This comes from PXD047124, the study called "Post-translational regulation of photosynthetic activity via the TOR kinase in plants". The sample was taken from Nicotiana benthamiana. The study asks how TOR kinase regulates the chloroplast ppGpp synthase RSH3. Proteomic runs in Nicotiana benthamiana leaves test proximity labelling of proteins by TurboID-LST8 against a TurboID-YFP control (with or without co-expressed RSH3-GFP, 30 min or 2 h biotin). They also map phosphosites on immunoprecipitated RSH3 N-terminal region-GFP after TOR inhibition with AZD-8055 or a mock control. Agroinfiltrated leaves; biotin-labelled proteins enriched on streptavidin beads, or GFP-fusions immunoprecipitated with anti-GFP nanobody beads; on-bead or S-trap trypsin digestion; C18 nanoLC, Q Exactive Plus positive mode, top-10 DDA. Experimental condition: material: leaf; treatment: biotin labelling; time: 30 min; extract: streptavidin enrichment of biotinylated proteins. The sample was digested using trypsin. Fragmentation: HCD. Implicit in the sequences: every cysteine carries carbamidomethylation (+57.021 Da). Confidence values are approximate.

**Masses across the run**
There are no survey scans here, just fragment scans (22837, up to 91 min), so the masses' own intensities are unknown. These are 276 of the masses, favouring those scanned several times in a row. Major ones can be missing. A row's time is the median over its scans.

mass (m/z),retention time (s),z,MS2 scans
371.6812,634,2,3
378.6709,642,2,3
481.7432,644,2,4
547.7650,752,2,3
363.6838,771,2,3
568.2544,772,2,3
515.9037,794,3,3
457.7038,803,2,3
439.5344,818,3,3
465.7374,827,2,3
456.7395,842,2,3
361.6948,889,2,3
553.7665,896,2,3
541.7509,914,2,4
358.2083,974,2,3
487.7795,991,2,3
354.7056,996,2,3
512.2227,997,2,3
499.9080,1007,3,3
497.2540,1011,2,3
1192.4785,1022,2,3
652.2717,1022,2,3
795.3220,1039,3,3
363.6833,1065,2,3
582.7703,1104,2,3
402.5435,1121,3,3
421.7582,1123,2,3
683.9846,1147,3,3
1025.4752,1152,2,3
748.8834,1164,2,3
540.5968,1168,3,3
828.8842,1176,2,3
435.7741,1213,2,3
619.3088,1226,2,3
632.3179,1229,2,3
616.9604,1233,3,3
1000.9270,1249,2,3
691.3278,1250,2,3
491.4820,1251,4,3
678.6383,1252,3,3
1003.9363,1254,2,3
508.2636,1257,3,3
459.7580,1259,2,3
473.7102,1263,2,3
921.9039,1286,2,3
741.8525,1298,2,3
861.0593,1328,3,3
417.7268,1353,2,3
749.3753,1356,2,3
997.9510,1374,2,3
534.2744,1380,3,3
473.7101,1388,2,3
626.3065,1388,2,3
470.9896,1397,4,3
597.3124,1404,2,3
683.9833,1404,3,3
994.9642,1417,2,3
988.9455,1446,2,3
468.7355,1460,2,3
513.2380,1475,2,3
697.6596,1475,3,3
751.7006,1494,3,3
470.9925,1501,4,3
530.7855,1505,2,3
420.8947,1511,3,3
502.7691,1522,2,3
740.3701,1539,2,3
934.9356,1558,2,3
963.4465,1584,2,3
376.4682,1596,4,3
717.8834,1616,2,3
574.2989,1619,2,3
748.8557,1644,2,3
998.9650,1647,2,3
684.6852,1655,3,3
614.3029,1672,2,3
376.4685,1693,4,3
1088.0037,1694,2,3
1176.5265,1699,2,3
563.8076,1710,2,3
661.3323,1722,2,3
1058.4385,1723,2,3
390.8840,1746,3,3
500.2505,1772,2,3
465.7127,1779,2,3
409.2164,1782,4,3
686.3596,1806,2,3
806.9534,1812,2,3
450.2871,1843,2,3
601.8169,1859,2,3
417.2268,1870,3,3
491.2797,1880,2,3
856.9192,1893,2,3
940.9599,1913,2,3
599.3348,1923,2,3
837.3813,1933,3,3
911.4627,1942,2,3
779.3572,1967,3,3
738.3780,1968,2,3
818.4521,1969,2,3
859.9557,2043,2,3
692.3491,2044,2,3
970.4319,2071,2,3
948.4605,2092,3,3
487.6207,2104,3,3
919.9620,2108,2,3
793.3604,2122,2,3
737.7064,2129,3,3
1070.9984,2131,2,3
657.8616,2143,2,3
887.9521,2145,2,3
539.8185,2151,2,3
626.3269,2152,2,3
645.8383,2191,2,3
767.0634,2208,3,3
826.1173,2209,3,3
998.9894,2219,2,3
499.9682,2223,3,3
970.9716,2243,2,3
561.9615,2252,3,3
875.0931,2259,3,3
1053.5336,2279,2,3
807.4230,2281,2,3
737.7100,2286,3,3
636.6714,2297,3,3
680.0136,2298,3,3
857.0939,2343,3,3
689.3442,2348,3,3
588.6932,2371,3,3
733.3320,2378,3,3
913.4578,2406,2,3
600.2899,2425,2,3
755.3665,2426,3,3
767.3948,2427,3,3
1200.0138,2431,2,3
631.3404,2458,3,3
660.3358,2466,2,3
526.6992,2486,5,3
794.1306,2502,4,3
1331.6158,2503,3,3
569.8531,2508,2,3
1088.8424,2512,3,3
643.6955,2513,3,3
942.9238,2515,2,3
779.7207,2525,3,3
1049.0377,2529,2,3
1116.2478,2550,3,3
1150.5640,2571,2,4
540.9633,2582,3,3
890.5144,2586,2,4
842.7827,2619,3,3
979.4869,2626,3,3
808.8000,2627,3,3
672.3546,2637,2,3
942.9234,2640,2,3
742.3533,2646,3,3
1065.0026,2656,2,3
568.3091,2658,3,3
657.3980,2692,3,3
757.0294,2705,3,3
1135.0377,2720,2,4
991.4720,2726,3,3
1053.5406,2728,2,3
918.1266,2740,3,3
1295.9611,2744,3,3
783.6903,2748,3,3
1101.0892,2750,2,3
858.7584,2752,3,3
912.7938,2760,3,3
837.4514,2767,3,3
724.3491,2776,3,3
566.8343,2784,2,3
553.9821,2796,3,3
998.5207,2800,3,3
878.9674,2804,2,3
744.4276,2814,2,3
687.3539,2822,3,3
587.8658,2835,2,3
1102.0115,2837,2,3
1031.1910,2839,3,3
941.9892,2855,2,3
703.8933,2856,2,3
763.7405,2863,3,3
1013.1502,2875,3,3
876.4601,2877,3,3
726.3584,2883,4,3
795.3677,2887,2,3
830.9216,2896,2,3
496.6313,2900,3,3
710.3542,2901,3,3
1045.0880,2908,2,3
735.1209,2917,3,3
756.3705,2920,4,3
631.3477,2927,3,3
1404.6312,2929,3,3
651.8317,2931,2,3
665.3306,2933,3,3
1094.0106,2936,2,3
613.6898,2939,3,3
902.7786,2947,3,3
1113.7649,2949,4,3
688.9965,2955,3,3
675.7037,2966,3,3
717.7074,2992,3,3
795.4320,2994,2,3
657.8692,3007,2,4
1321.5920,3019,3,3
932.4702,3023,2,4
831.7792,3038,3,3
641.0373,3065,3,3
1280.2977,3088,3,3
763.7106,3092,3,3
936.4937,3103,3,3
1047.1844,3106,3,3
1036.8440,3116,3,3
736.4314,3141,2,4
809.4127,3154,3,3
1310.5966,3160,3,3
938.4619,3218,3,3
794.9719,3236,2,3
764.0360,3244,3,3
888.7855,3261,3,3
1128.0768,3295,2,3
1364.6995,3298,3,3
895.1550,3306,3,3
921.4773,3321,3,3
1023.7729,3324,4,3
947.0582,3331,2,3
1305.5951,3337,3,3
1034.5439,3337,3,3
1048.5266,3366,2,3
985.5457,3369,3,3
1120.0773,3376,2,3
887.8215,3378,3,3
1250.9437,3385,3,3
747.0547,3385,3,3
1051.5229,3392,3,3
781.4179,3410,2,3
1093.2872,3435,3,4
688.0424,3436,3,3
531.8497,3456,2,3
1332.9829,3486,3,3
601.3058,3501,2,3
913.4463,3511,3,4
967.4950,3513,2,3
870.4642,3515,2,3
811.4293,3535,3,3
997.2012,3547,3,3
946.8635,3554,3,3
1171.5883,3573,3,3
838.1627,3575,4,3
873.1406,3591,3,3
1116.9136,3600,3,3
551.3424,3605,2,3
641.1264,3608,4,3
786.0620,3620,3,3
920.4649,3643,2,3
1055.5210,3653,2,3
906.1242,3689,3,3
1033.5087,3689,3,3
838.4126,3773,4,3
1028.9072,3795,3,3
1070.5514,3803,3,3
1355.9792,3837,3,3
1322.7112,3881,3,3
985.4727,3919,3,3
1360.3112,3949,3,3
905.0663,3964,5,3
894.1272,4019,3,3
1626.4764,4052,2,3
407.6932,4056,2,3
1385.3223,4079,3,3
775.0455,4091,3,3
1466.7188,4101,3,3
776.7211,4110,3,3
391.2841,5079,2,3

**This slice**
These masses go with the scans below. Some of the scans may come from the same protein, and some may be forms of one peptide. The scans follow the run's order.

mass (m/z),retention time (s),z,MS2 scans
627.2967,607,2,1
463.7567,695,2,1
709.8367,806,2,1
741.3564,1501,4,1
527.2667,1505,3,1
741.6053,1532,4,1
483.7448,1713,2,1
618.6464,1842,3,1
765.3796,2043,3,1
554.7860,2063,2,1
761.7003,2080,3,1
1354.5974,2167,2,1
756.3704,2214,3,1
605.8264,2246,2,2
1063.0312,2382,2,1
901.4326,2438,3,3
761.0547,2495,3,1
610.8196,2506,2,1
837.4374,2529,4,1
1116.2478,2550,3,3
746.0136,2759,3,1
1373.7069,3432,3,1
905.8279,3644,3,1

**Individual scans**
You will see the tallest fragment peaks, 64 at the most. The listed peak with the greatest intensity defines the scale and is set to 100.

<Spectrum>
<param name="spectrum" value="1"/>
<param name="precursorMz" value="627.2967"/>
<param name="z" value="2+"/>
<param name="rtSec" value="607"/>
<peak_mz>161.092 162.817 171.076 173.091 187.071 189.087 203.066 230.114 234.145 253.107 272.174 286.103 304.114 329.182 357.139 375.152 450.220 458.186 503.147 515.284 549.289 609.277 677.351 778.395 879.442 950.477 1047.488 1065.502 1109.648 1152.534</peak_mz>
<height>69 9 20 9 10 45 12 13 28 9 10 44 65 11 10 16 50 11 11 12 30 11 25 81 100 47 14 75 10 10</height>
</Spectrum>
Peak annotations:
y2 +SK 234.145
y4 +SE 450.220
y5 +V 549.289
y6 +Q 677.351
y7 +T 778.395
y8 +T 879.442
y9 +A 950.477
y10 +D 1065.502
y11 +S 1152.534
b2 +TS 189.087
b3 +D 304.114
b4 +A 375.152
y10-H2O 1047.488
b2-H2O 171.076
b3-H2O 286.103
b4-H2O 357.139
b5-H2O 458.186
a2 161.092
AT internal 173.091
DA internal 187.071
SD internal 203.066
TQ internal 230.114
TQV internal 329.182
Call: TSDATTQVSESK
Confidence: 0.99
Protein: Probable methyltransferase PMT26 (LOC104221745, A0A1U7VTF5, Nicotiana sylvestris)

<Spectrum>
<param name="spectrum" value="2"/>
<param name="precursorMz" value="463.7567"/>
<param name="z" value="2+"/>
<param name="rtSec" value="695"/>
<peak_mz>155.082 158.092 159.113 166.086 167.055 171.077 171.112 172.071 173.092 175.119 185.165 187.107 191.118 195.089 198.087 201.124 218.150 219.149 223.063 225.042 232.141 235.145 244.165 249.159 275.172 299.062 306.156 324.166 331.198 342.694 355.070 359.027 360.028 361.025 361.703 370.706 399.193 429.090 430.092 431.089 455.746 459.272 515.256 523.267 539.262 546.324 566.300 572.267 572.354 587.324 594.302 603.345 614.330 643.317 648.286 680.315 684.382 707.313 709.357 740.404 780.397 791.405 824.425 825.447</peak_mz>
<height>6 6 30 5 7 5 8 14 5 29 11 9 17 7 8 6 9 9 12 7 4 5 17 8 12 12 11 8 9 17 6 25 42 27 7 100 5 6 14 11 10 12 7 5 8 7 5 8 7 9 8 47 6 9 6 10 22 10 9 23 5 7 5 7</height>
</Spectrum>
Peak annotations:
y2 +AK 218.150
y3 +G 275.172
y6 +SAL 546.324
y7 +G 603.345
y8 +H 740.404
y8(2+) 370.706
b2 +SV 187.107
b3 +H 324.166
b6 +GSA 539.262
b8 +LG 709.357
b9 +A 780.397
y2-NH3 201.124
y8-H2O(2+) 361.703
b3-H2O 306.156
a2 159.113
Call: SVHGSALGAK
Confidence: 0.99
Protein: transketolase (LOC104230044, A0A1U7WM95, Nicotiana sylvestris)

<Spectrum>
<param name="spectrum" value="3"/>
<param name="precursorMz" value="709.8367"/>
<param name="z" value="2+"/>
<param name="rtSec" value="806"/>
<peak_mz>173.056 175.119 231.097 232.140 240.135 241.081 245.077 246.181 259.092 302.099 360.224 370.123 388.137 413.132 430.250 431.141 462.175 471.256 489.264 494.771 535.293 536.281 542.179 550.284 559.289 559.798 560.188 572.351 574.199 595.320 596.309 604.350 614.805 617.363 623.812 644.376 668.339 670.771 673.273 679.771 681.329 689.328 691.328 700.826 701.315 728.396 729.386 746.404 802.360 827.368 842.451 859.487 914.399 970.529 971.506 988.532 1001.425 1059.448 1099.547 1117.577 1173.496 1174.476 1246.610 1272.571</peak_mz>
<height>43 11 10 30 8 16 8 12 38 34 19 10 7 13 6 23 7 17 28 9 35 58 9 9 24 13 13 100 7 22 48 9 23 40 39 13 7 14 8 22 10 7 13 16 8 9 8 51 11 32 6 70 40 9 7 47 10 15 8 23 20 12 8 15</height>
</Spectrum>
Peak annotations:
y2 +VK 246.181
y3 +N 360.224
y4 +E 489.264
y5 +K 617.363
y6 +E 746.404
y7 +L 859.487
y7(2+) 430.250
y8 +E 988.532
y8(2+) 494.771
y9 +E 1117.577
y9(2+) 559.289
y10 +E 1246.610
y10(2+) 623.812
y11(2+) +D 681.329
b2 +GD 173.056
b3 +E 302.099
b4 +E 431.141
b5 +E 560.188
b6 +L 673.273
b9 +EKE 1059.448
b10 +N 1173.496
b11 +V 1272.571
y4-H2O 471.256
y6-H2O 728.396
y6-NH3 729.386
y8-H2O 970.529
y8-NH3 971.506
y9-H2O(2+) 550.284
y10-H2O(2+) 614.805
b4-H2O 413.132
b5-H2O 542.179
prec-H2O(2+) 700.826
prec-NH3(2+) 701.315
EE-CO internal 231.097
EE-H2O internal 241.081
DE internal 245.077
EE internal 259.092
EEE-H2O internal 370.123
EEE internal 388.137
Call: GDEEELEKENVK
Confidence: 0.99
Protein: Oxygen-evolving enhancer protein 1, chloroplastic (psbO4, I0B7J4, Nicotiana benthamiana)

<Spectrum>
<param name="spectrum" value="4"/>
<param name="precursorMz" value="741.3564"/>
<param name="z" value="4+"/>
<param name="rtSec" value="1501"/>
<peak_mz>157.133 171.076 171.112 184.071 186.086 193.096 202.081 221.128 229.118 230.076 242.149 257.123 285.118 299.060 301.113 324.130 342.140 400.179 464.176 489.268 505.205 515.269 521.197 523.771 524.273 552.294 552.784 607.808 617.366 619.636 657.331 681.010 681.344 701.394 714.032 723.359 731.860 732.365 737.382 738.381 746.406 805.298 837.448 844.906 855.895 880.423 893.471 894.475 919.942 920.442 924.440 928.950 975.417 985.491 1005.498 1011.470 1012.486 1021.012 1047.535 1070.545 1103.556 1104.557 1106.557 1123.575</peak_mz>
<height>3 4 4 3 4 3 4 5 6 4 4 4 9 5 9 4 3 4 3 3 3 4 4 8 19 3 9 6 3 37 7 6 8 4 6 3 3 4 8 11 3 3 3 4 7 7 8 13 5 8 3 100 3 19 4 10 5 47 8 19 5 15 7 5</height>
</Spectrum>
Compared with scan 3, this peptide measures about 1543.74 Da heavier. Shared peaks include scan 3's y4, y5 and y6.
Peak annotations:
y4 489.268
y5 +K 617.366
y6 +E 746.406
y15(2+) 844.906
y16(2+) +A 880.423
y17(2+) +P 928.950
y17(3+) 619.636
y18(2+) +L 985.491
y18(3+) 657.331
y19(2+) +A 1021.012
y19(3+) 681.010
y20(2+) +V 1070.545
y20(3+) 714.032
b3 +GGS 202.081
y17-H2O(2+) 919.942
y17-NH3(2+) 920.442
b3-H2O 184.071
b4-H2O 285.118
b5-H2O 342.140
b6-H2O 505.205
b11-H2O 975.417
AV internal 171.112
NA internal 186.086
DN internal 230.076
AVA internal 242.149
DNA internal 301.113
DNAV internal 400.179
YDNA internal 464.176
y19(3+)+i 681.344
Call: GGSTGYDNAVALPAGGRGDEEELEKENVK
Confidence: 0.90
Protein: Oxygen-evolving enhancer protein 1, chloroplastic (psbO4, I0B7J4, Nicotiana benthamiana)

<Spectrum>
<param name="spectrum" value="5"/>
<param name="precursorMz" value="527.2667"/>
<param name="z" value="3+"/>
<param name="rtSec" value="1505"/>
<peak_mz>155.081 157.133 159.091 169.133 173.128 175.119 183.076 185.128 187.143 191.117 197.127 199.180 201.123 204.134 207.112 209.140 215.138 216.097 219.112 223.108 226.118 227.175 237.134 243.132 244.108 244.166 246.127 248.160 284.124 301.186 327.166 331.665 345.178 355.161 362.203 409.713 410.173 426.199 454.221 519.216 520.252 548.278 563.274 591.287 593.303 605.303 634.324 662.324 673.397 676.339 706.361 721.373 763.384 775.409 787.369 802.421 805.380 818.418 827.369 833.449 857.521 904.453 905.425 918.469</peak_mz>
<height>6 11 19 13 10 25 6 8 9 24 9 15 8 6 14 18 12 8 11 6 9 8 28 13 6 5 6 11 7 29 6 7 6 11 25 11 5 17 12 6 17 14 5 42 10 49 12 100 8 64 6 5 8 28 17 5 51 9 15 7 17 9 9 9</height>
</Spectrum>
Peak annotations:
y2 +TK 248.160
y3 +N 362.203
y4 +W 548.278
y5 +G 605.303
y6 +A 676.339
y7 +E 805.380
y8 +L 918.469
b2 +HV 237.134
b5 +PEG 520.252
b6 +A 591.287
b7 +A 662.324
b7(2+) 331.665
b8 +L 775.409
b9 +E 904.453
y3-NH3 345.178
y7-H2O 787.369
a2 209.140
AL-CO internal 157.133
VP-CO internal 169.133
AL internal 185.128
VP internal 197.127
LE-CO internal 215.138
NT internal 216.097
LE internal 243.132
GW internal 244.108
PEG internal 284.124
PEGA internal 355.161
PEGAA internal 426.199
immonium W 159.091
Call: HVPEGAALEAGWNTK
Confidence: 0.99
Protein: transketolase (LOC104230044, A0A1U7WM95, Nicotiana sylvestris)

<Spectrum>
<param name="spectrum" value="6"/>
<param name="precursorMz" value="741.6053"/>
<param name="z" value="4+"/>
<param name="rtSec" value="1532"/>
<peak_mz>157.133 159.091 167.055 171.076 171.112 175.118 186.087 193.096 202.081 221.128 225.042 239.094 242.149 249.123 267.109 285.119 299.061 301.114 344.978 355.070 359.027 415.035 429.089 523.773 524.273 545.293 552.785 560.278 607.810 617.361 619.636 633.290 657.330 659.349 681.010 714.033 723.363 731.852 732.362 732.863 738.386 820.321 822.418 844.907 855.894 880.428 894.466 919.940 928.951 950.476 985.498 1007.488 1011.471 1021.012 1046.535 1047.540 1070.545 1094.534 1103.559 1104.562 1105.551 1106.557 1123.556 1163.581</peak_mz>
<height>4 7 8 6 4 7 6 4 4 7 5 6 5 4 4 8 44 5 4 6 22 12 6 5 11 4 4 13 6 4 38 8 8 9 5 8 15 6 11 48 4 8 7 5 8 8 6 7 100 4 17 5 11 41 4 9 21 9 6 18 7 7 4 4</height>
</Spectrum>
Peak annotations:
y5 617.361
y15(2+) 844.907
y16(2+) +A 880.428
y17(2+) +P 928.951
y17(3+) 619.636
y18(2+) +L 985.498
y18(3+) 657.330
y19(2+) +A 1021.012
y19(3+) 681.010
y20(2+) +V 1070.545
y20(3+) 714.033
b3 +GGS 202.081
y17-H2O(2+) 919.940
b4-H2O 285.119
AGG internal 186.087
AVA internal 242.149
DNA internal 301.114
Call: GGSTGYDNAVALPAGGRGDEEELEKENVK via the M+1 peak
Confidence: 0.65
Not ruled out: GGSTGYDN(+0.98)AVALPAGGRGDEEELEKENVK (prob. 0.25); something unlisted (prob. 0.10)
The 1 Da shift has two readings: isotope or deamidation.
Protein: Oxygen-evolving enhancer protein 1, chloroplastic (psbO4, I0B7J4, Nicotiana benthamiana)

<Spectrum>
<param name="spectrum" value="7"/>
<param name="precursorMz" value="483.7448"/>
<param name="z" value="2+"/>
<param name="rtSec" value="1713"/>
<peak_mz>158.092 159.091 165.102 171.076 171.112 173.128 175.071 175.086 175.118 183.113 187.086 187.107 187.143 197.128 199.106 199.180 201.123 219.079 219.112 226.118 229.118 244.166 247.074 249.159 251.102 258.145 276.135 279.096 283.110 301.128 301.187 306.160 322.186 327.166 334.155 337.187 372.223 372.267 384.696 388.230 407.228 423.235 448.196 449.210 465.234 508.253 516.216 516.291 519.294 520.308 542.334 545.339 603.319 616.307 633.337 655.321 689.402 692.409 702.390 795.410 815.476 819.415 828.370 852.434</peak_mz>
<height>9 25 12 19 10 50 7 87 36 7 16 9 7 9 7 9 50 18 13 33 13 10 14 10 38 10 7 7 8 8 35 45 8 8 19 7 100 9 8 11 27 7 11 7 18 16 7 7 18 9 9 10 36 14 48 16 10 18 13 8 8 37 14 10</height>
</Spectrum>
Peak annotations:
y3 +PQK 372.223
y4 +F 519.294
y5 +N 633.337
y6 +W 819.415
b2 +FW 334.155
b3 +N 448.196
y2-NH3 258.145
y5-NH3 616.307
a2 306.160
immonium W 159.091
Call: FWNFPQK
Confidence: 0.90
Protein: Glyoxylate/hydroxypyruvate/pyruvate reductase 2KGR-like (LOC107815351, A0A1S4C5C0, Nicotiana tabacum)

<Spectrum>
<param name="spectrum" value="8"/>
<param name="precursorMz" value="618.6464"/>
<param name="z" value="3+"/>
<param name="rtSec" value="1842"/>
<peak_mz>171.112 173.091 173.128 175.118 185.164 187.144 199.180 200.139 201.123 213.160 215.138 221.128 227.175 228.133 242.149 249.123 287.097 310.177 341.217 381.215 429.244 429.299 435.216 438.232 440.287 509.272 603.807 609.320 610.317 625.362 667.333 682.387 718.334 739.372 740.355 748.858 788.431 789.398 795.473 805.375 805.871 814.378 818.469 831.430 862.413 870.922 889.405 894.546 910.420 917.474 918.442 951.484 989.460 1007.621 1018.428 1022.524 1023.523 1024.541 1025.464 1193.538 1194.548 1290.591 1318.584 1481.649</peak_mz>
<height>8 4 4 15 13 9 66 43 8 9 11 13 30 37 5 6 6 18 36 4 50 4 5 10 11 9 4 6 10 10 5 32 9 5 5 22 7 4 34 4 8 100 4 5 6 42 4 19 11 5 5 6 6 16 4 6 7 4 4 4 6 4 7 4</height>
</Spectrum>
Peak annotations:
y2 +YK 310.177
y3 +A 381.215
y4 +G 438.232
y5 +A 509.272
y6 +T 610.317
y7 +E 739.372
y9 +GN 910.420
y10 +D 1025.464
y12 +PA 1193.538
y14(2+) +FR 748.858
y15(2+) +M 814.378
y16(2+) +L 870.922
b2 +IL 227.175
y14-NH3(2+) 740.355
y15-H2O(2+) 805.375
y15-NH3(2+) 805.871
y16-NH3(2+) 862.413
a2 199.180
TA internal 173.091
DGN internal 287.097
MFR internal 435.216
y12+i 1194.548
Call: ILMFRPADGNETAGAYK
Confidence: 0.99
Protein: transketolase (LOC104230044, A0A1U7WM95, Nicotiana sylvestris)

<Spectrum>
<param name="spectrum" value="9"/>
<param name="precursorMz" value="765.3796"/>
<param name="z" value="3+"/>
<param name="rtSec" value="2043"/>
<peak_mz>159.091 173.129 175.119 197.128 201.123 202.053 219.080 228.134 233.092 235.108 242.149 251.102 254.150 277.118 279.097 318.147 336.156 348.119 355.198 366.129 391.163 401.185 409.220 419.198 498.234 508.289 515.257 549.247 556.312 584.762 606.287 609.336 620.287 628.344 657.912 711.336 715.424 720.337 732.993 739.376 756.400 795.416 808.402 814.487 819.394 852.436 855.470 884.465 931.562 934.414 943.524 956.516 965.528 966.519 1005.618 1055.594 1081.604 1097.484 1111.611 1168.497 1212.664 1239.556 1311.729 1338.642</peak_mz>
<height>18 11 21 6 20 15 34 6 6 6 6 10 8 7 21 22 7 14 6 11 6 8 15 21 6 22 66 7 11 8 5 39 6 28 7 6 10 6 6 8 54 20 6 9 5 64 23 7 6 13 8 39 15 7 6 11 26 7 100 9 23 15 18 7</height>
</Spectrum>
Peak annotations:
y1 +R 175.119
y5 515.257
y6 +L 628.344
y7 +Q 756.400
y8 +V 855.470
y9 +T 956.516
y10 +V 1055.594
b2 +FE 277.118
b7 819.394
b8 +D 934.414
b9 +Y 1097.484
b9(2+) 549.247
b10(2+) +A 584.762
b11 +A 1239.556
b11(2+) 620.287
b12 +V 1338.642
b13(2+) +T 720.337
y4-NH3 401.185
y5-NH3 498.234
y7-NH3 739.376
b13-H2O(2+) 711.336
AAV internal 242.149
Call: FEEKDGIDYAAVTVQLPGGER
Confidence: 0.99
Protein: Oxygen-evolving enhancer protein 1, chloroplastic (psbO4, I0B7J4, Nicotiana benthamiana)

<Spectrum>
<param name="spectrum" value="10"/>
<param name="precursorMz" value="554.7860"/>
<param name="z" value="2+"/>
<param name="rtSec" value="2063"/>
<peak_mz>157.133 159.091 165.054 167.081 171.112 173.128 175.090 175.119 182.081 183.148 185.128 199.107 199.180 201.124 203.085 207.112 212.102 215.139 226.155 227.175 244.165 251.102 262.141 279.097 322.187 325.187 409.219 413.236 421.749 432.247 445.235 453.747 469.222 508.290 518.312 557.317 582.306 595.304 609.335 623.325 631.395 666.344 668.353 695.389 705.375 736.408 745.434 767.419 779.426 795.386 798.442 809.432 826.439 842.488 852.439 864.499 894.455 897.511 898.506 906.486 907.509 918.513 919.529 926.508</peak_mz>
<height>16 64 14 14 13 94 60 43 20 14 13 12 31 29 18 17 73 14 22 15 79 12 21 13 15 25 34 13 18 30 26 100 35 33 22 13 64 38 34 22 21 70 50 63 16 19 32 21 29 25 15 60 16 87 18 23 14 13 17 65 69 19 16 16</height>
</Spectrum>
Peak annotations:
y1 +R 175.119
y2 +F 322.187
y3 +M(+15.99) 469.222
y4 +L 582.306
y5 +I 695.389
y6 +N 809.432
y7 +P 906.486
y7(2+) 453.747
b2 +AM 203.085
y4-CH4SO 518.312
y5-CH4SO 631.395
y6-CH4SO 745.434
y7-CH4SO 842.488
y7-CH4SO(2+) 421.749
y7-NH3(2+) 445.235
b6-NH3 623.325
a2 175.090
PNI internal 325.187
Call: AMPNILM(+15.99)FR
Confidence: 0.99
Protein: transketolase (LOC104230044, A0A1U7WM95, Nicotiana sylvestris)

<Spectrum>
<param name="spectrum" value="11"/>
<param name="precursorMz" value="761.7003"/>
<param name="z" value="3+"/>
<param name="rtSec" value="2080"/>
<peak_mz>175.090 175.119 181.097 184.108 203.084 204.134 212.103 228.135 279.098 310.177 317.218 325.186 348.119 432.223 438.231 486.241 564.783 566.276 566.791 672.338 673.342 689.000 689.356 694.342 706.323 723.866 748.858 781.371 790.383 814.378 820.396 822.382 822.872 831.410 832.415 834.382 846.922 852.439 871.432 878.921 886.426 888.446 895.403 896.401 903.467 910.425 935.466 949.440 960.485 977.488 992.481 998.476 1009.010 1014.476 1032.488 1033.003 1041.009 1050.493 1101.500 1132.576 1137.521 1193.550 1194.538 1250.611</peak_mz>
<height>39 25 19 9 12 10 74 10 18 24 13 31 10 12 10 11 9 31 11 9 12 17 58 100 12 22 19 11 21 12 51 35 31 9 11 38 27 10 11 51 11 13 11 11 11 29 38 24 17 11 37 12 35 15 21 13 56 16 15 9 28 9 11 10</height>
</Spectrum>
Relative to scan 8, this peptide measures about 429.16 Da heavier. Shared peaks include scan 8's y2, y4, y9, y12 and y14(2+).
Peak annotations:
y2 +YK 310.177
y4 +GA 438.231
y9 910.425
y12 +PAD 1193.550
y14(2+) +FR 748.858
y15(2+) +M(+15.99) 822.382
y16(2+) +L 878.921
y17(2+) +I 935.466
y18(2+) +N 992.481
y19(2+) +P 1041.009
y19(3+) 694.342
b2 +AM 203.084
y15-CH4SO(2+) 790.383
y16-CH4SO(2+) 846.922
y17-CH4SO(2+) 903.467
y18-CH4SO(2+) 960.485
y19-CH4SO(2+) 1009.010
y19-NH3(2+) 1032.488
a2 175.090
PNI internal 325.186
Call: AMPNILM(+15.99)FRPADGNETAGAYK
Confidence: 0.99
Protein: transketolase (LOC104230044, A0A1U7WM95, Nicotiana sylvestris)

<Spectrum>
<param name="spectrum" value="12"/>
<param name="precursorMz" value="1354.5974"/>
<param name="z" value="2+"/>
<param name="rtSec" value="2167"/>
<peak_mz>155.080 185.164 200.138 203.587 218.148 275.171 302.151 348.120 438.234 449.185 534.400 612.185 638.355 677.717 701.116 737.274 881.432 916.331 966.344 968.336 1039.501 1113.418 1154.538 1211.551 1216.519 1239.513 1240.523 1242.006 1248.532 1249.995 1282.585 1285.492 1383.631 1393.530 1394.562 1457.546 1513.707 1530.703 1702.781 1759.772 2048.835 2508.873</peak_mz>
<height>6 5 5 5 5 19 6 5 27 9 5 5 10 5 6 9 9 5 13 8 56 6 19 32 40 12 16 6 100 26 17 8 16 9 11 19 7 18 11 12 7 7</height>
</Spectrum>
Peak annotations:
y2 +AK 218.148
y3 +G 275.171
y4 +Y 438.234
y6 +SI 638.355
y9 +GGE 881.432
y11 +GT 1039.501
y12 +N(+0.98) 1154.538
y13 +G 1211.551
y14 +A 1282.585
y15 +T 1383.631
y16 +F 1530.703
y19 +GGD 1759.772
y25(2+) 1248.532
y2-H2O 200.138
y25-CH4SO(2+) 1216.519
y25-H2O(2+) 1239.513
a2 185.164
PG internal 155.080
PGF internal 302.151
PGFM(+15.99) internal 449.185
PGFM(+15.99)CQ internal 737.274
Call: VIPGFM(+15.99)CQGGDFTAGN(+0.98)GTGGESIYGAK
Confidence: 0.65
Not ruled out: VIP(+15.99)GFMCQGGDFTAGN(+0.98)GTGGESIYGAK (prob. 0.30)
The fragments leave the site open.
Protein: Peptidyl-prolyl cis-trans isomerase (LOC104236415, A0A1U7XG51, Nicotiana sylvestris)

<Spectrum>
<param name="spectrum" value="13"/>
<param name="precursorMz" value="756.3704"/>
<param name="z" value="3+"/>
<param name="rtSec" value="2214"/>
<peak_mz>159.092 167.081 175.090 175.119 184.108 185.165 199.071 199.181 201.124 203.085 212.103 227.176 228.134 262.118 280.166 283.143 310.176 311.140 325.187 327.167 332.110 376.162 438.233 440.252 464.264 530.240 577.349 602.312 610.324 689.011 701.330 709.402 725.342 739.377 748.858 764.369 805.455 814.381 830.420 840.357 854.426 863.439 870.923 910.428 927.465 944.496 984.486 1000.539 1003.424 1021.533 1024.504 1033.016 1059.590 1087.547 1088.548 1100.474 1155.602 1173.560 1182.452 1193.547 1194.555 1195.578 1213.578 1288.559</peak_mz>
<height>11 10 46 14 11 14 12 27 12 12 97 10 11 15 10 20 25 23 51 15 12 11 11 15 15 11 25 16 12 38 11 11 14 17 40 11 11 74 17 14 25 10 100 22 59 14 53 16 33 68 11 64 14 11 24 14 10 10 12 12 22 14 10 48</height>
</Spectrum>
Compared with scan 11, this peptide measures about 15.99 Da lighter. Recurring here: that scan's b2, y2, y4, y9, y12 and y14(2+). Moved by the same mass, divided by the ion's charge: scan 11's y15(2+) to 814.381, y16(2+) to 870.923, y17(2+) to 927.465, y18(2+) to 984.486, y19(2+) to 1033.016.
Peak annotations:
y2 +YK 310.176
y4 +GA 438.233
y6 +TA 610.324
y9 +GNE 910.428
y12 +PAD 1193.547
y14(2+) +FR 748.858
y15(2+) +M 814.381
y16(2+) +L 870.923
y17(2+) +I 927.465
y18(2+) +N 984.486
y19(2+) +P 1033.016
y19(3+) 689.011
b2 +AM 203.085
y19-NH3(2+) 1024.504
a2 175.090
PNI internal 325.187
Call: AMPNILMFRPADGNETAGAYK
Confidence: 0.99
Protein: transketolase (LOC104230044, A0A1U7WM95, Nicotiana sylvestris)

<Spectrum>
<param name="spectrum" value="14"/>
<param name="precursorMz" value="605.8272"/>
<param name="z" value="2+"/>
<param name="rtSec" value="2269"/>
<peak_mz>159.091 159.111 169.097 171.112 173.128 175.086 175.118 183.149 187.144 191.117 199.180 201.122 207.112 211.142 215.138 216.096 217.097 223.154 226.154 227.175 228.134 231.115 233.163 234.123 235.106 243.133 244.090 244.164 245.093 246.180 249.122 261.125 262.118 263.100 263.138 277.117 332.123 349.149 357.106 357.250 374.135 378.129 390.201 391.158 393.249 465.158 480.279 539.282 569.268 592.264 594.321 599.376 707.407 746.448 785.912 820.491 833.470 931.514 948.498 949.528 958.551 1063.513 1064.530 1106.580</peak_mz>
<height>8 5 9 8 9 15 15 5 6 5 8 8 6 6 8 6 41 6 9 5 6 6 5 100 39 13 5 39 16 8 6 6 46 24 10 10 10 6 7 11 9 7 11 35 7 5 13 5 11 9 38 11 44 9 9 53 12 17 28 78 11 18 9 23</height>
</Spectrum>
Peak annotations:
y2 +VK 246.180
y3 +F 393.249
y4 +S 480.279
y5 +N 594.321
y6 +I 707.407
y7 +L 820.491
y8 +E 949.528
b2 +NF 262.118
b3 +E 391.158
b9 1064.530
y8-H2O 931.514
b2-NH3 245.093
b3-NH3 374.135
a2 234.123
LI-CO internal 199.180
SF-CO internal 207.112
EL-CO internal 215.138
SF-H2O internal 217.097
LI internal 227.175
IN internal 228.134
SF internal 235.106
EL internal 243.133
FE-CO internal 249.122
FE internal 277.117
NSF internal 349.149
FEL internal 390.201
Call: NFELINSFVK
Confidence: 0.99
Protein: NAD(P)H-quinone oxidoreductase subunit 5, chloroplastic (ndhF, Q3C1N9, Nicotiana sylvestris)
Further peaks fit a co-eluting peptide: FDDSFLELPK (2+), giving y2 244.164, b2 263.100, y3 357.250, b3 378.129, b4 465.158, y5 599.376, y7 833.470, y8 948.498

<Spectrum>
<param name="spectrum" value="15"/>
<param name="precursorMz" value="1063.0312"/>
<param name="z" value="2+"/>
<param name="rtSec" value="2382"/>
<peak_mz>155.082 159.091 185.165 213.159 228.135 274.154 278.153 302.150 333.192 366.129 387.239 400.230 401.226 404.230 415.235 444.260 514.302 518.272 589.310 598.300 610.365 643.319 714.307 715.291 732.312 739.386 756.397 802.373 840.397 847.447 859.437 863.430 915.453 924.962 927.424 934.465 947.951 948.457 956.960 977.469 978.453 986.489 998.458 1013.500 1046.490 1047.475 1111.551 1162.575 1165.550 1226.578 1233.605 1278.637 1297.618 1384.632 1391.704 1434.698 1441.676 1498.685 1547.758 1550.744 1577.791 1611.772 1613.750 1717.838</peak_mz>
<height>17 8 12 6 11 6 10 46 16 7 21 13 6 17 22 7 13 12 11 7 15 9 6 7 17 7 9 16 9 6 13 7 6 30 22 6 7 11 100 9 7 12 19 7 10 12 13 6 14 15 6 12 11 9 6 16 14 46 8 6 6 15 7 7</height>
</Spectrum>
Peak annotations:
y2 +MK 278.153
y7 840.397
y8 +S 927.424
y9 +A 998.458
y10 +L 1111.551
y11 +D 1226.578
y12 +A 1297.618
y13 +S 1384.632
y14 +G 1441.676
y15 +G 1498.685
y16 +L 1611.772
y19(2+) +PGF 956.960
y20(2+) +L 1013.500
b2 +VL 213.159
b5 +PGF 514.302
y8-CH4SO 863.430
y9-CH4SO 934.465
y11-CH4SO 1162.575
y15-CH4SO 1434.698
y19-CH4SO(2+) 924.962
y19-H2O(2+) 947.951
y19-NH3(2+) 948.457
a2 185.165
PG internal 155.082
LGG internal 228.135
PGF internal 302.150
LPGF internal 415.235
Call: VLPGFLGGSADLASSNM(+15.99)TLMK
Confidence: 0.85
Not ruled out: something unlisted (prob. 0.15)
Protein: transketolase (LOC104230044, A0A1U7WM95, Nicotiana sylvestris)

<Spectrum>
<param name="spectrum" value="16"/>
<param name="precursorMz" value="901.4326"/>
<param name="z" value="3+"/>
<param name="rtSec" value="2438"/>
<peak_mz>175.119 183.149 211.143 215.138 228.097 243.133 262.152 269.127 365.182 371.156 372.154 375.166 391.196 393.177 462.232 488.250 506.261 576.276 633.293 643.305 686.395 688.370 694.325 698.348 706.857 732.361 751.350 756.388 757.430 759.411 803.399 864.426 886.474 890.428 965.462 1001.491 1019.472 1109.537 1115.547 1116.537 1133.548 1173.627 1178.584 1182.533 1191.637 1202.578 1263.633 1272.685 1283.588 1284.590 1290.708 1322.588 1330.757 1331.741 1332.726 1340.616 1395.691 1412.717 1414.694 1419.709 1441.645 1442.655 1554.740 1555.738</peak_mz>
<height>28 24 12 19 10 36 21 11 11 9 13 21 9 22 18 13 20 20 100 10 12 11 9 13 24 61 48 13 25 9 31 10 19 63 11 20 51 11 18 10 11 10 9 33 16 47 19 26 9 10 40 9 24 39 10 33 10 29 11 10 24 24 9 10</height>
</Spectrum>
Peak annotations: -
Call: no reliable match

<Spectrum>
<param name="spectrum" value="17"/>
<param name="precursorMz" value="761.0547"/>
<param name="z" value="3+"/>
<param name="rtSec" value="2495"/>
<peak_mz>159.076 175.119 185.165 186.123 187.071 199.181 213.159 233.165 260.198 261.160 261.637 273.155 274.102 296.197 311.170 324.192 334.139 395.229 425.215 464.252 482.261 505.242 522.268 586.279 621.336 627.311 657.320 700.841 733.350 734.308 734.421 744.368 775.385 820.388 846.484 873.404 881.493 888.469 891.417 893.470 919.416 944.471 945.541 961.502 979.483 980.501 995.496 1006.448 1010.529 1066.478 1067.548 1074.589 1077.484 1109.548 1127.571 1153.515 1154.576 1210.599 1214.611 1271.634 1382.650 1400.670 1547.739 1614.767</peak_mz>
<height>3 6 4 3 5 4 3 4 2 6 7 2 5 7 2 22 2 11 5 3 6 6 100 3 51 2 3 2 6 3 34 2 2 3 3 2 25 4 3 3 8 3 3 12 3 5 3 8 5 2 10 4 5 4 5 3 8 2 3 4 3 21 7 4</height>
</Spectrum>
Peak annotations:
y1 +R 175.119
y3 +SY 425.215
y4 +P 522.268
y4(2+) 261.637
y5 +V 621.336
y5(2+) 311.170
y6 +L 734.421
y7 +F 881.493
y8 +E 1010.529
y9 +G 1067.548
y10 +S 1154.576
y14 1614.767
y18(2+) 979.483
b3 +(-17.03)-QLV 324.192
b4 +A 395.229
b5 +S 482.261
b9 893.470
b10 +S 980.501
b11 +F 1127.571
b12 +S 1214.611
b13 +G 1271.634
b14 +E 1400.670
b14(2+) 700.841
b15 +F 1547.739
y4-NH3 505.242
b5-H2O 464.252
b11-H2O 1109.548
b13-H2O(2+) 627.311
b14-H2O 1382.650
a3 296.197
AS internal 159.076
LV-CO internal 185.165
GK internal 186.123
GE internal 187.071
LV internal 213.159
FL-CO internal 233.165
FL internal 261.160
SGK internal 273.155
SGE internal 274.102
GEF internal 334.139
Call: (-17.03)-QLVASGKPESFSGEFLVPSYR
Confidence: 0.99
Protein: a variant or close relative of Oxygen-evolving enhancer protein 1, chloroplastic (psbO4, I0B7J4, Nicotiana benthamiana)

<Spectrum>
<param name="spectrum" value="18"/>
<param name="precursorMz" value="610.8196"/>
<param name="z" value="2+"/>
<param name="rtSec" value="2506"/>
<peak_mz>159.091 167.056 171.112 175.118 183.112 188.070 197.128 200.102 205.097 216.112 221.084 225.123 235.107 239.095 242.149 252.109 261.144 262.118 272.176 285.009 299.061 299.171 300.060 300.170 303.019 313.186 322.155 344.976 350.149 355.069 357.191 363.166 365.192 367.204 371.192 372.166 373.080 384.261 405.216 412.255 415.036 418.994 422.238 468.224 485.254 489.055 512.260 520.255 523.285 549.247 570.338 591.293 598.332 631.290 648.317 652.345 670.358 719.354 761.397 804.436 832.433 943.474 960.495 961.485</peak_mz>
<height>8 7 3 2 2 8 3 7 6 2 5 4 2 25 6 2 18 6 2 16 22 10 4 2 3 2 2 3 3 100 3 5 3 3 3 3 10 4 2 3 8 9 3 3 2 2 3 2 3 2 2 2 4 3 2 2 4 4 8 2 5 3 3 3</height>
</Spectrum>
Peak annotations:
y2 +LE 261.144
b2 +IQ 242.149
b3 +G 299.171
b4 +I 412.255
b5 +W 598.332
b6 +Y 761.397
b7 +A 832.433
b8 +Q 960.495
y3-H2O 371.192
b2-NH3 225.123
b8-NH3 943.474
a4 384.261
a5 570.338
a7 804.436
immonium W 159.091
Call: IQGIWYAQLE
Confidence: 0.99
Protein: a variant or close relative of Oxygen-evolving enhancer protein 1, chloroplastic (psbO4, I0B7J4, Nicotiana benthamiana)

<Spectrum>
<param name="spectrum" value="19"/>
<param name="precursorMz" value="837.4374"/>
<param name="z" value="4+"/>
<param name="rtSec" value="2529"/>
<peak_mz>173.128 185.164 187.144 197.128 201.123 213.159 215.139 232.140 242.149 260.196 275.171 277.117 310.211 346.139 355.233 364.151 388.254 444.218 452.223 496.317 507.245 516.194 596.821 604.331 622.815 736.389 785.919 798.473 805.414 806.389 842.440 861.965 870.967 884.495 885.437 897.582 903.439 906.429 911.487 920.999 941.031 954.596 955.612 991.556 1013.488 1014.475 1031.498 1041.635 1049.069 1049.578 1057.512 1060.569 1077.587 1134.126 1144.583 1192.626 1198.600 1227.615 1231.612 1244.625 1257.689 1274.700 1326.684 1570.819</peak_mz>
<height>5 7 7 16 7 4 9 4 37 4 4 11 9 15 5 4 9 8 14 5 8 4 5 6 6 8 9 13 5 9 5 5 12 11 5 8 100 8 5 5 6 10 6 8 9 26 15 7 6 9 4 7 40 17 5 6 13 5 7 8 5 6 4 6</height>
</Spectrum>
Peak annotations:
y3 +GAK 275.171
y4 +L 388.254
y6 +TD 604.331
y8 +SD 806.389
y9 +P 903.439
y9(2+) 452.223
y10 +Q 1031.498
y11 +I 1144.583
y12 +S 1231.612
b2 +IT 215.139
b14(2+) 736.389
b15 +V 1570.819
b15(2+) 785.919
b17(2+) +IG 870.967
y2-NH3 201.123
y9-H2O 885.437
y10-H2O 1013.488
y10-NH3 1014.475
y10-H2O(2+) 507.245
b2-H2O 197.128
b3-H2O 310.211
b5-H2O 496.317
b17-H2O(2+) 861.965
a2 187.144
VI-CO internal 185.164
VI internal 213.159
FE internal 277.117
FES-H2O internal 346.139
FES internal 364.151
PSDTD internal 516.194
Call: ITLSVTQSKPETGEVIGVFESIQPSDTDLGAK
Confidence: 0.90
Protein: Oxygen-evolving enhancer protein 1, chloroplastic (psbO4, I0B7J4, Nicotiana benthamiana)
Further peaks fit a co-eluting peptide: AAVIGDTIGDPLKDTSGPSLNILIK (3+), giving b3 242.149, y2 260.196, b4 355.233, y9 954.596, y10 1041.635

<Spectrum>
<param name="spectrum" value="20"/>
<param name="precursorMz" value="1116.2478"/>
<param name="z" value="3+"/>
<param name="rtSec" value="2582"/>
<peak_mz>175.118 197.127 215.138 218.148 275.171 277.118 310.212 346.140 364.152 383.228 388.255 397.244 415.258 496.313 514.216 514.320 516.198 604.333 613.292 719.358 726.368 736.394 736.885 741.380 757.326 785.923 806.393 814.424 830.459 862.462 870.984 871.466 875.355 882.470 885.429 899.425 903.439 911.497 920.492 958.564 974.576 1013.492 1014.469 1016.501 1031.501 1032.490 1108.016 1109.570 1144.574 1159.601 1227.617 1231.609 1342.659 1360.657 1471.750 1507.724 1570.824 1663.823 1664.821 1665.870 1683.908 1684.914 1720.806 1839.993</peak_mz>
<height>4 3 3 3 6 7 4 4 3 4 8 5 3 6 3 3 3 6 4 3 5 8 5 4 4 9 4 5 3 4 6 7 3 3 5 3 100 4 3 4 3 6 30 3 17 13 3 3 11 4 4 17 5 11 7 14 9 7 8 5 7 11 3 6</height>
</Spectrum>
Same neutral mass as scan 19, in a different charge state. The peaks in common include scan 19's y3, y4, y6, y8, y9, y10, y11 and y12.
Peak annotations:
y2 +AK 218.148
y3 +G 275.171
y4 +L 388.255
y6 +TD 604.333
y7 +D 719.358
y8 +S 806.393
y9 +P 903.439
y10 +Q 1031.501
y11 +I 1144.574
y12 +S 1231.609
y13 +E 1360.657
y14 +F 1507.724
y16 +GV 1663.823
b2 +IT 215.138
b4 +LS 415.258
b5 +V 514.320
b8 +TQS 830.459
b9 +K 958.564
b14 1471.750
b14(2+) 736.394
b15 +V 1570.824
b15(2+) 785.923
b16 +I 1683.908
b17(2+) +G 870.984
b18 +V 1839.993
b18(2+) 920.492
y9-H2O 885.429
y10-H2O 1013.492
y10-NH3 1014.469
y13-H2O 1342.659
b2-H2O 197.127
b3-H2O 310.212
b4-H2O 397.244
b5-H2O 496.313
b17-NH3(2+) 862.462
b18-H2O(2+) 911.497
FE internal 277.118
FES-H2O internal 346.140
FES internal 364.152
PETGE internal 514.216
y16+i 1664.821
b16+i 1684.914
Call: ITLSVTQSKPETGEVIGVFESIQPSDTDLGAK
Confidence: 0.99
Protein: Oxygen-evolving enhancer protein 1, chloroplastic (psbO4, I0B7J4, Nicotiana benthamiana)

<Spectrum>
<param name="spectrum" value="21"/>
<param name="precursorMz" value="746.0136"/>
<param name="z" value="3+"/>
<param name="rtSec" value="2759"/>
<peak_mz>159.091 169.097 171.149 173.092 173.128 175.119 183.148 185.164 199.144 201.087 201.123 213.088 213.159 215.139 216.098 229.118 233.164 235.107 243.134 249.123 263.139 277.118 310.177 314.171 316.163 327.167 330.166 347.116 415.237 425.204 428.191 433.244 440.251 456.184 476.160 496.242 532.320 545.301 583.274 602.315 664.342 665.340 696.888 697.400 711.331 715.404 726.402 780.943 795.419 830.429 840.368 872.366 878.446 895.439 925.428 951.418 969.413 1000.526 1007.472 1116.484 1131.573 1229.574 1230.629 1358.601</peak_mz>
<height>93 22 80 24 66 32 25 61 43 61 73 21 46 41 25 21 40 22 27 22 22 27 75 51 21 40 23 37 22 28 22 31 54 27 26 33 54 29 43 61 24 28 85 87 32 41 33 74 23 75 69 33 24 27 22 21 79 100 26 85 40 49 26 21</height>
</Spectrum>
Peak annotations:
y2 +YK 310.177
y3 +D 425.204
y4 +A 496.242
y5 +S 583.274
y6 +Q 711.331
y7 +E 840.368
y8 +E 969.413
y9 +F 1116.484
y10 +L 1229.574
y11 +E 1358.601
b2 +VV 199.144
b4 +SF 433.244
b5 +V 532.320
b8 +CWE 1007.472
y8-H2O 951.418
b4-H2O 415.237
a2 171.149
CWE internal 476.160
immonium W 159.091
Call: VVSFVCWELFEEQSADYK
Confidence: 0.99
Protein: transketolase (LOC104230044, A0A1U7WM95, Nicotiana sylvestris)

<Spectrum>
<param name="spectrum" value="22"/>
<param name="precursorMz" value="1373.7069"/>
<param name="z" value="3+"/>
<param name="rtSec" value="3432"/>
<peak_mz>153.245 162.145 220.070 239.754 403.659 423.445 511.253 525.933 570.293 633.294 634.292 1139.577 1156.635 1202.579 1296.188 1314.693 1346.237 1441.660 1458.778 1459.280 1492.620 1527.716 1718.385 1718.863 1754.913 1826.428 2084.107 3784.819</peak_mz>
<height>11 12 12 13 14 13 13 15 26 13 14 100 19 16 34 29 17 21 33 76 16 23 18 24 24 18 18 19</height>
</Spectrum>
Peak annotations:
y11 1139.577
y11(2+) 570.293
y24(2+) 1296.188
y27(2+) +PEV 1458.778
y31(2+) 1718.385
b12 1202.579
b15 +PEV 1527.716
y27(2+)+i 1459.280
Call: LGGAGLDVFENEPEVPEQLFGLENVVLLPHVGSGTVETR via the M+1 peak
Confidence: 0.55
Not ruled out: something unlisted (prob. 0.45)
Protein: Glyoxylate/hydroxypyruvate/pyruvate reductase 2KGR-like (LOC107815351, A0A1S4C5C0, Nicotiana tabacum), if the peptide is right

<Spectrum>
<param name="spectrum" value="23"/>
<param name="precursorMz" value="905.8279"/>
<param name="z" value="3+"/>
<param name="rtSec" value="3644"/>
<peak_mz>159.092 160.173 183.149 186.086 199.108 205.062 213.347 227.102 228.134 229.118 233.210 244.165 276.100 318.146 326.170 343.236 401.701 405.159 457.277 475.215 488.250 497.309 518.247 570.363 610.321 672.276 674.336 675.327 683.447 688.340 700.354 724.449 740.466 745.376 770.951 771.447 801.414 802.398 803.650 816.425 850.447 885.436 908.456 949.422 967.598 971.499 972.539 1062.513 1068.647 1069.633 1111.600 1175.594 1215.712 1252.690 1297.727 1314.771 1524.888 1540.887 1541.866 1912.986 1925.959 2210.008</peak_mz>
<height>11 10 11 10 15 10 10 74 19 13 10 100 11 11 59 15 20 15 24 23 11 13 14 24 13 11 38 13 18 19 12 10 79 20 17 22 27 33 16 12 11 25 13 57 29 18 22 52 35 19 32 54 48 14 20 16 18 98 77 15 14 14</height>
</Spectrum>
Peak annotations:
y2 +PK 244.165
y3 +V 343.236
y4 +N 457.277
y5 +L 570.363
y6 +I 683.447
y7 +G 740.466
y9 +NI 967.598
y10 +T 1068.647
y11 +F 1215.712
y12 +V 1314.771
y14 +PE 1540.887
y14(2+) 770.951
b3 +WAM(+15.99) 405.159
b4 +L 518.247
b6 +GV 674.336
b7 +A 745.376
b8 +G 802.398
b9 +M(+15.99) 949.422
b10 +L 1062.513
b11 +L 1175.594
y12-NH3 1297.727
b9-CH4SO 885.436
b11-CH4SO 1111.600
PE-CO internal 199.108
PE internal 227.102
NI internal 228.134
EV internal 229.118
AGM(+15.99) internal 276.100
M(+15.99)LG internal 318.146
PEV internal 326.170
immonium W 159.092
y14(2+)+i 771.447
Call: WAM(+15.99)LGVAGM(+15.99)LLPEVFTNIGILNVPK
Confidence: 0.98
Protein: Chlorophyll a-b binding protein, chloroplastic (LOC104223812, A0A1U7W0R6, Nicotiana sylvestris)

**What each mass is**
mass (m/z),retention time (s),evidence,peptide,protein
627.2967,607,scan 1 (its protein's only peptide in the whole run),TSDATTQVSESK,Probable methyltransferase PMT26 (A0A1U7VTF5) (rests on one peptide)
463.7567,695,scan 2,SVHGSALGAK,transketolase (A0A1U7WM95)
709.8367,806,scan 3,GDEEELEKENVK,psbO4
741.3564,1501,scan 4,GGSTGYDNAVALPAGGRGDEEELEKENVK,psbO4
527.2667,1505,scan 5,HVPEGAALEAGWNTK,transketolase (A0A1U7WM95)
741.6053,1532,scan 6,GGSTGYDNAVALPAGGRGDEEELEKENVK via the M+1 peak (uncertain),psbO4
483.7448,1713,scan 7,FWNFPQK,Glyoxylate/hydroxypyruvate/pyruvate reductase 2KGR-like (A0A1S4C5C0)
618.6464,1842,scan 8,ILMFRPADGNETAGAYK,transketolase (A0A1U7WM95)
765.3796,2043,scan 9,FEEKDGIDYAAVTVQLPGGER,psbO4
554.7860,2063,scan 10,AMPNILM(+15.99)FR,transketolase (A0A1U7WM95)
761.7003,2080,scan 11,AMPNILM(+15.99)FRPADGNETAGAYK,transketolase (A0A1U7WM95)
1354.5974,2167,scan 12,VIPGFM(+15.99)CQGGDFTAGN(+0.98)GTGGESIYGAK (site uncertain),Peptidyl-prolyl cis-trans isomerase (A0A1U7XG51)
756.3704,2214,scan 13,AMPNILMFRPADGNETAGAYK,transketolase (A0A1U7WM95)
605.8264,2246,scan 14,NFELINSFVK,ndhF
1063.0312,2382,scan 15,VLPGFLGGSADLASSNM(+15.99)TLMK,transketolase (A0A1U7WM95)
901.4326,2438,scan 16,not assigned,-
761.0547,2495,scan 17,(-17.03)-QLVASGKPESFSGEFLVPSYR,a variant or close relative of psbO4
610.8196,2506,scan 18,IQGIWYAQLE,a variant or close relative of psbO4
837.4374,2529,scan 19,ITLSVTQSKPETGEVIGVFESIQPSDTDLGAK,psbO4
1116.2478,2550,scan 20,ITLSVTQSKPETGEVIGVFESIQPSDTDLGAK,psbO4
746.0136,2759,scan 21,VVSFVCWELFEEQSADYK,transketolase (A0A1U7WM95)
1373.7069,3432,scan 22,LGGAGLDVFENEPEVPEQLFGLENVVLLPHVGSGTVETR via the M+1 peak (uncertain),"Glyoxylate/hydroxypyruvate/pyruvate reductase 2KGR-like (A0A1S4C5C0), if the peptide is right"
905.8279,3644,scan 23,WAM(+15.99)LGVAGM(+15.99)LLPEVFTNIGILNVPK,"Chlorophyll a-b binding protein, chloroplastic (A0A1U7W0R6)"

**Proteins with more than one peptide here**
- Scans 2, 5, 8, 10, 11, 13, 15 and 21: 7 peptides of transketolase (LOC104230044, A0A1U7WM95, Nicotiana sylvestris). These scans cover residues 338-347, 376-390, 447-467, 562-582 and 658-675 of its 741 residues.
- Scans 3, 4, 6, 9, 17, 18, 19 and 20: 6 peptides of Oxygen-evolving enhancer protein 1, chloroplastic (psbO4, I0B7J4, Nicotiana benthamiana) or of its close relatives.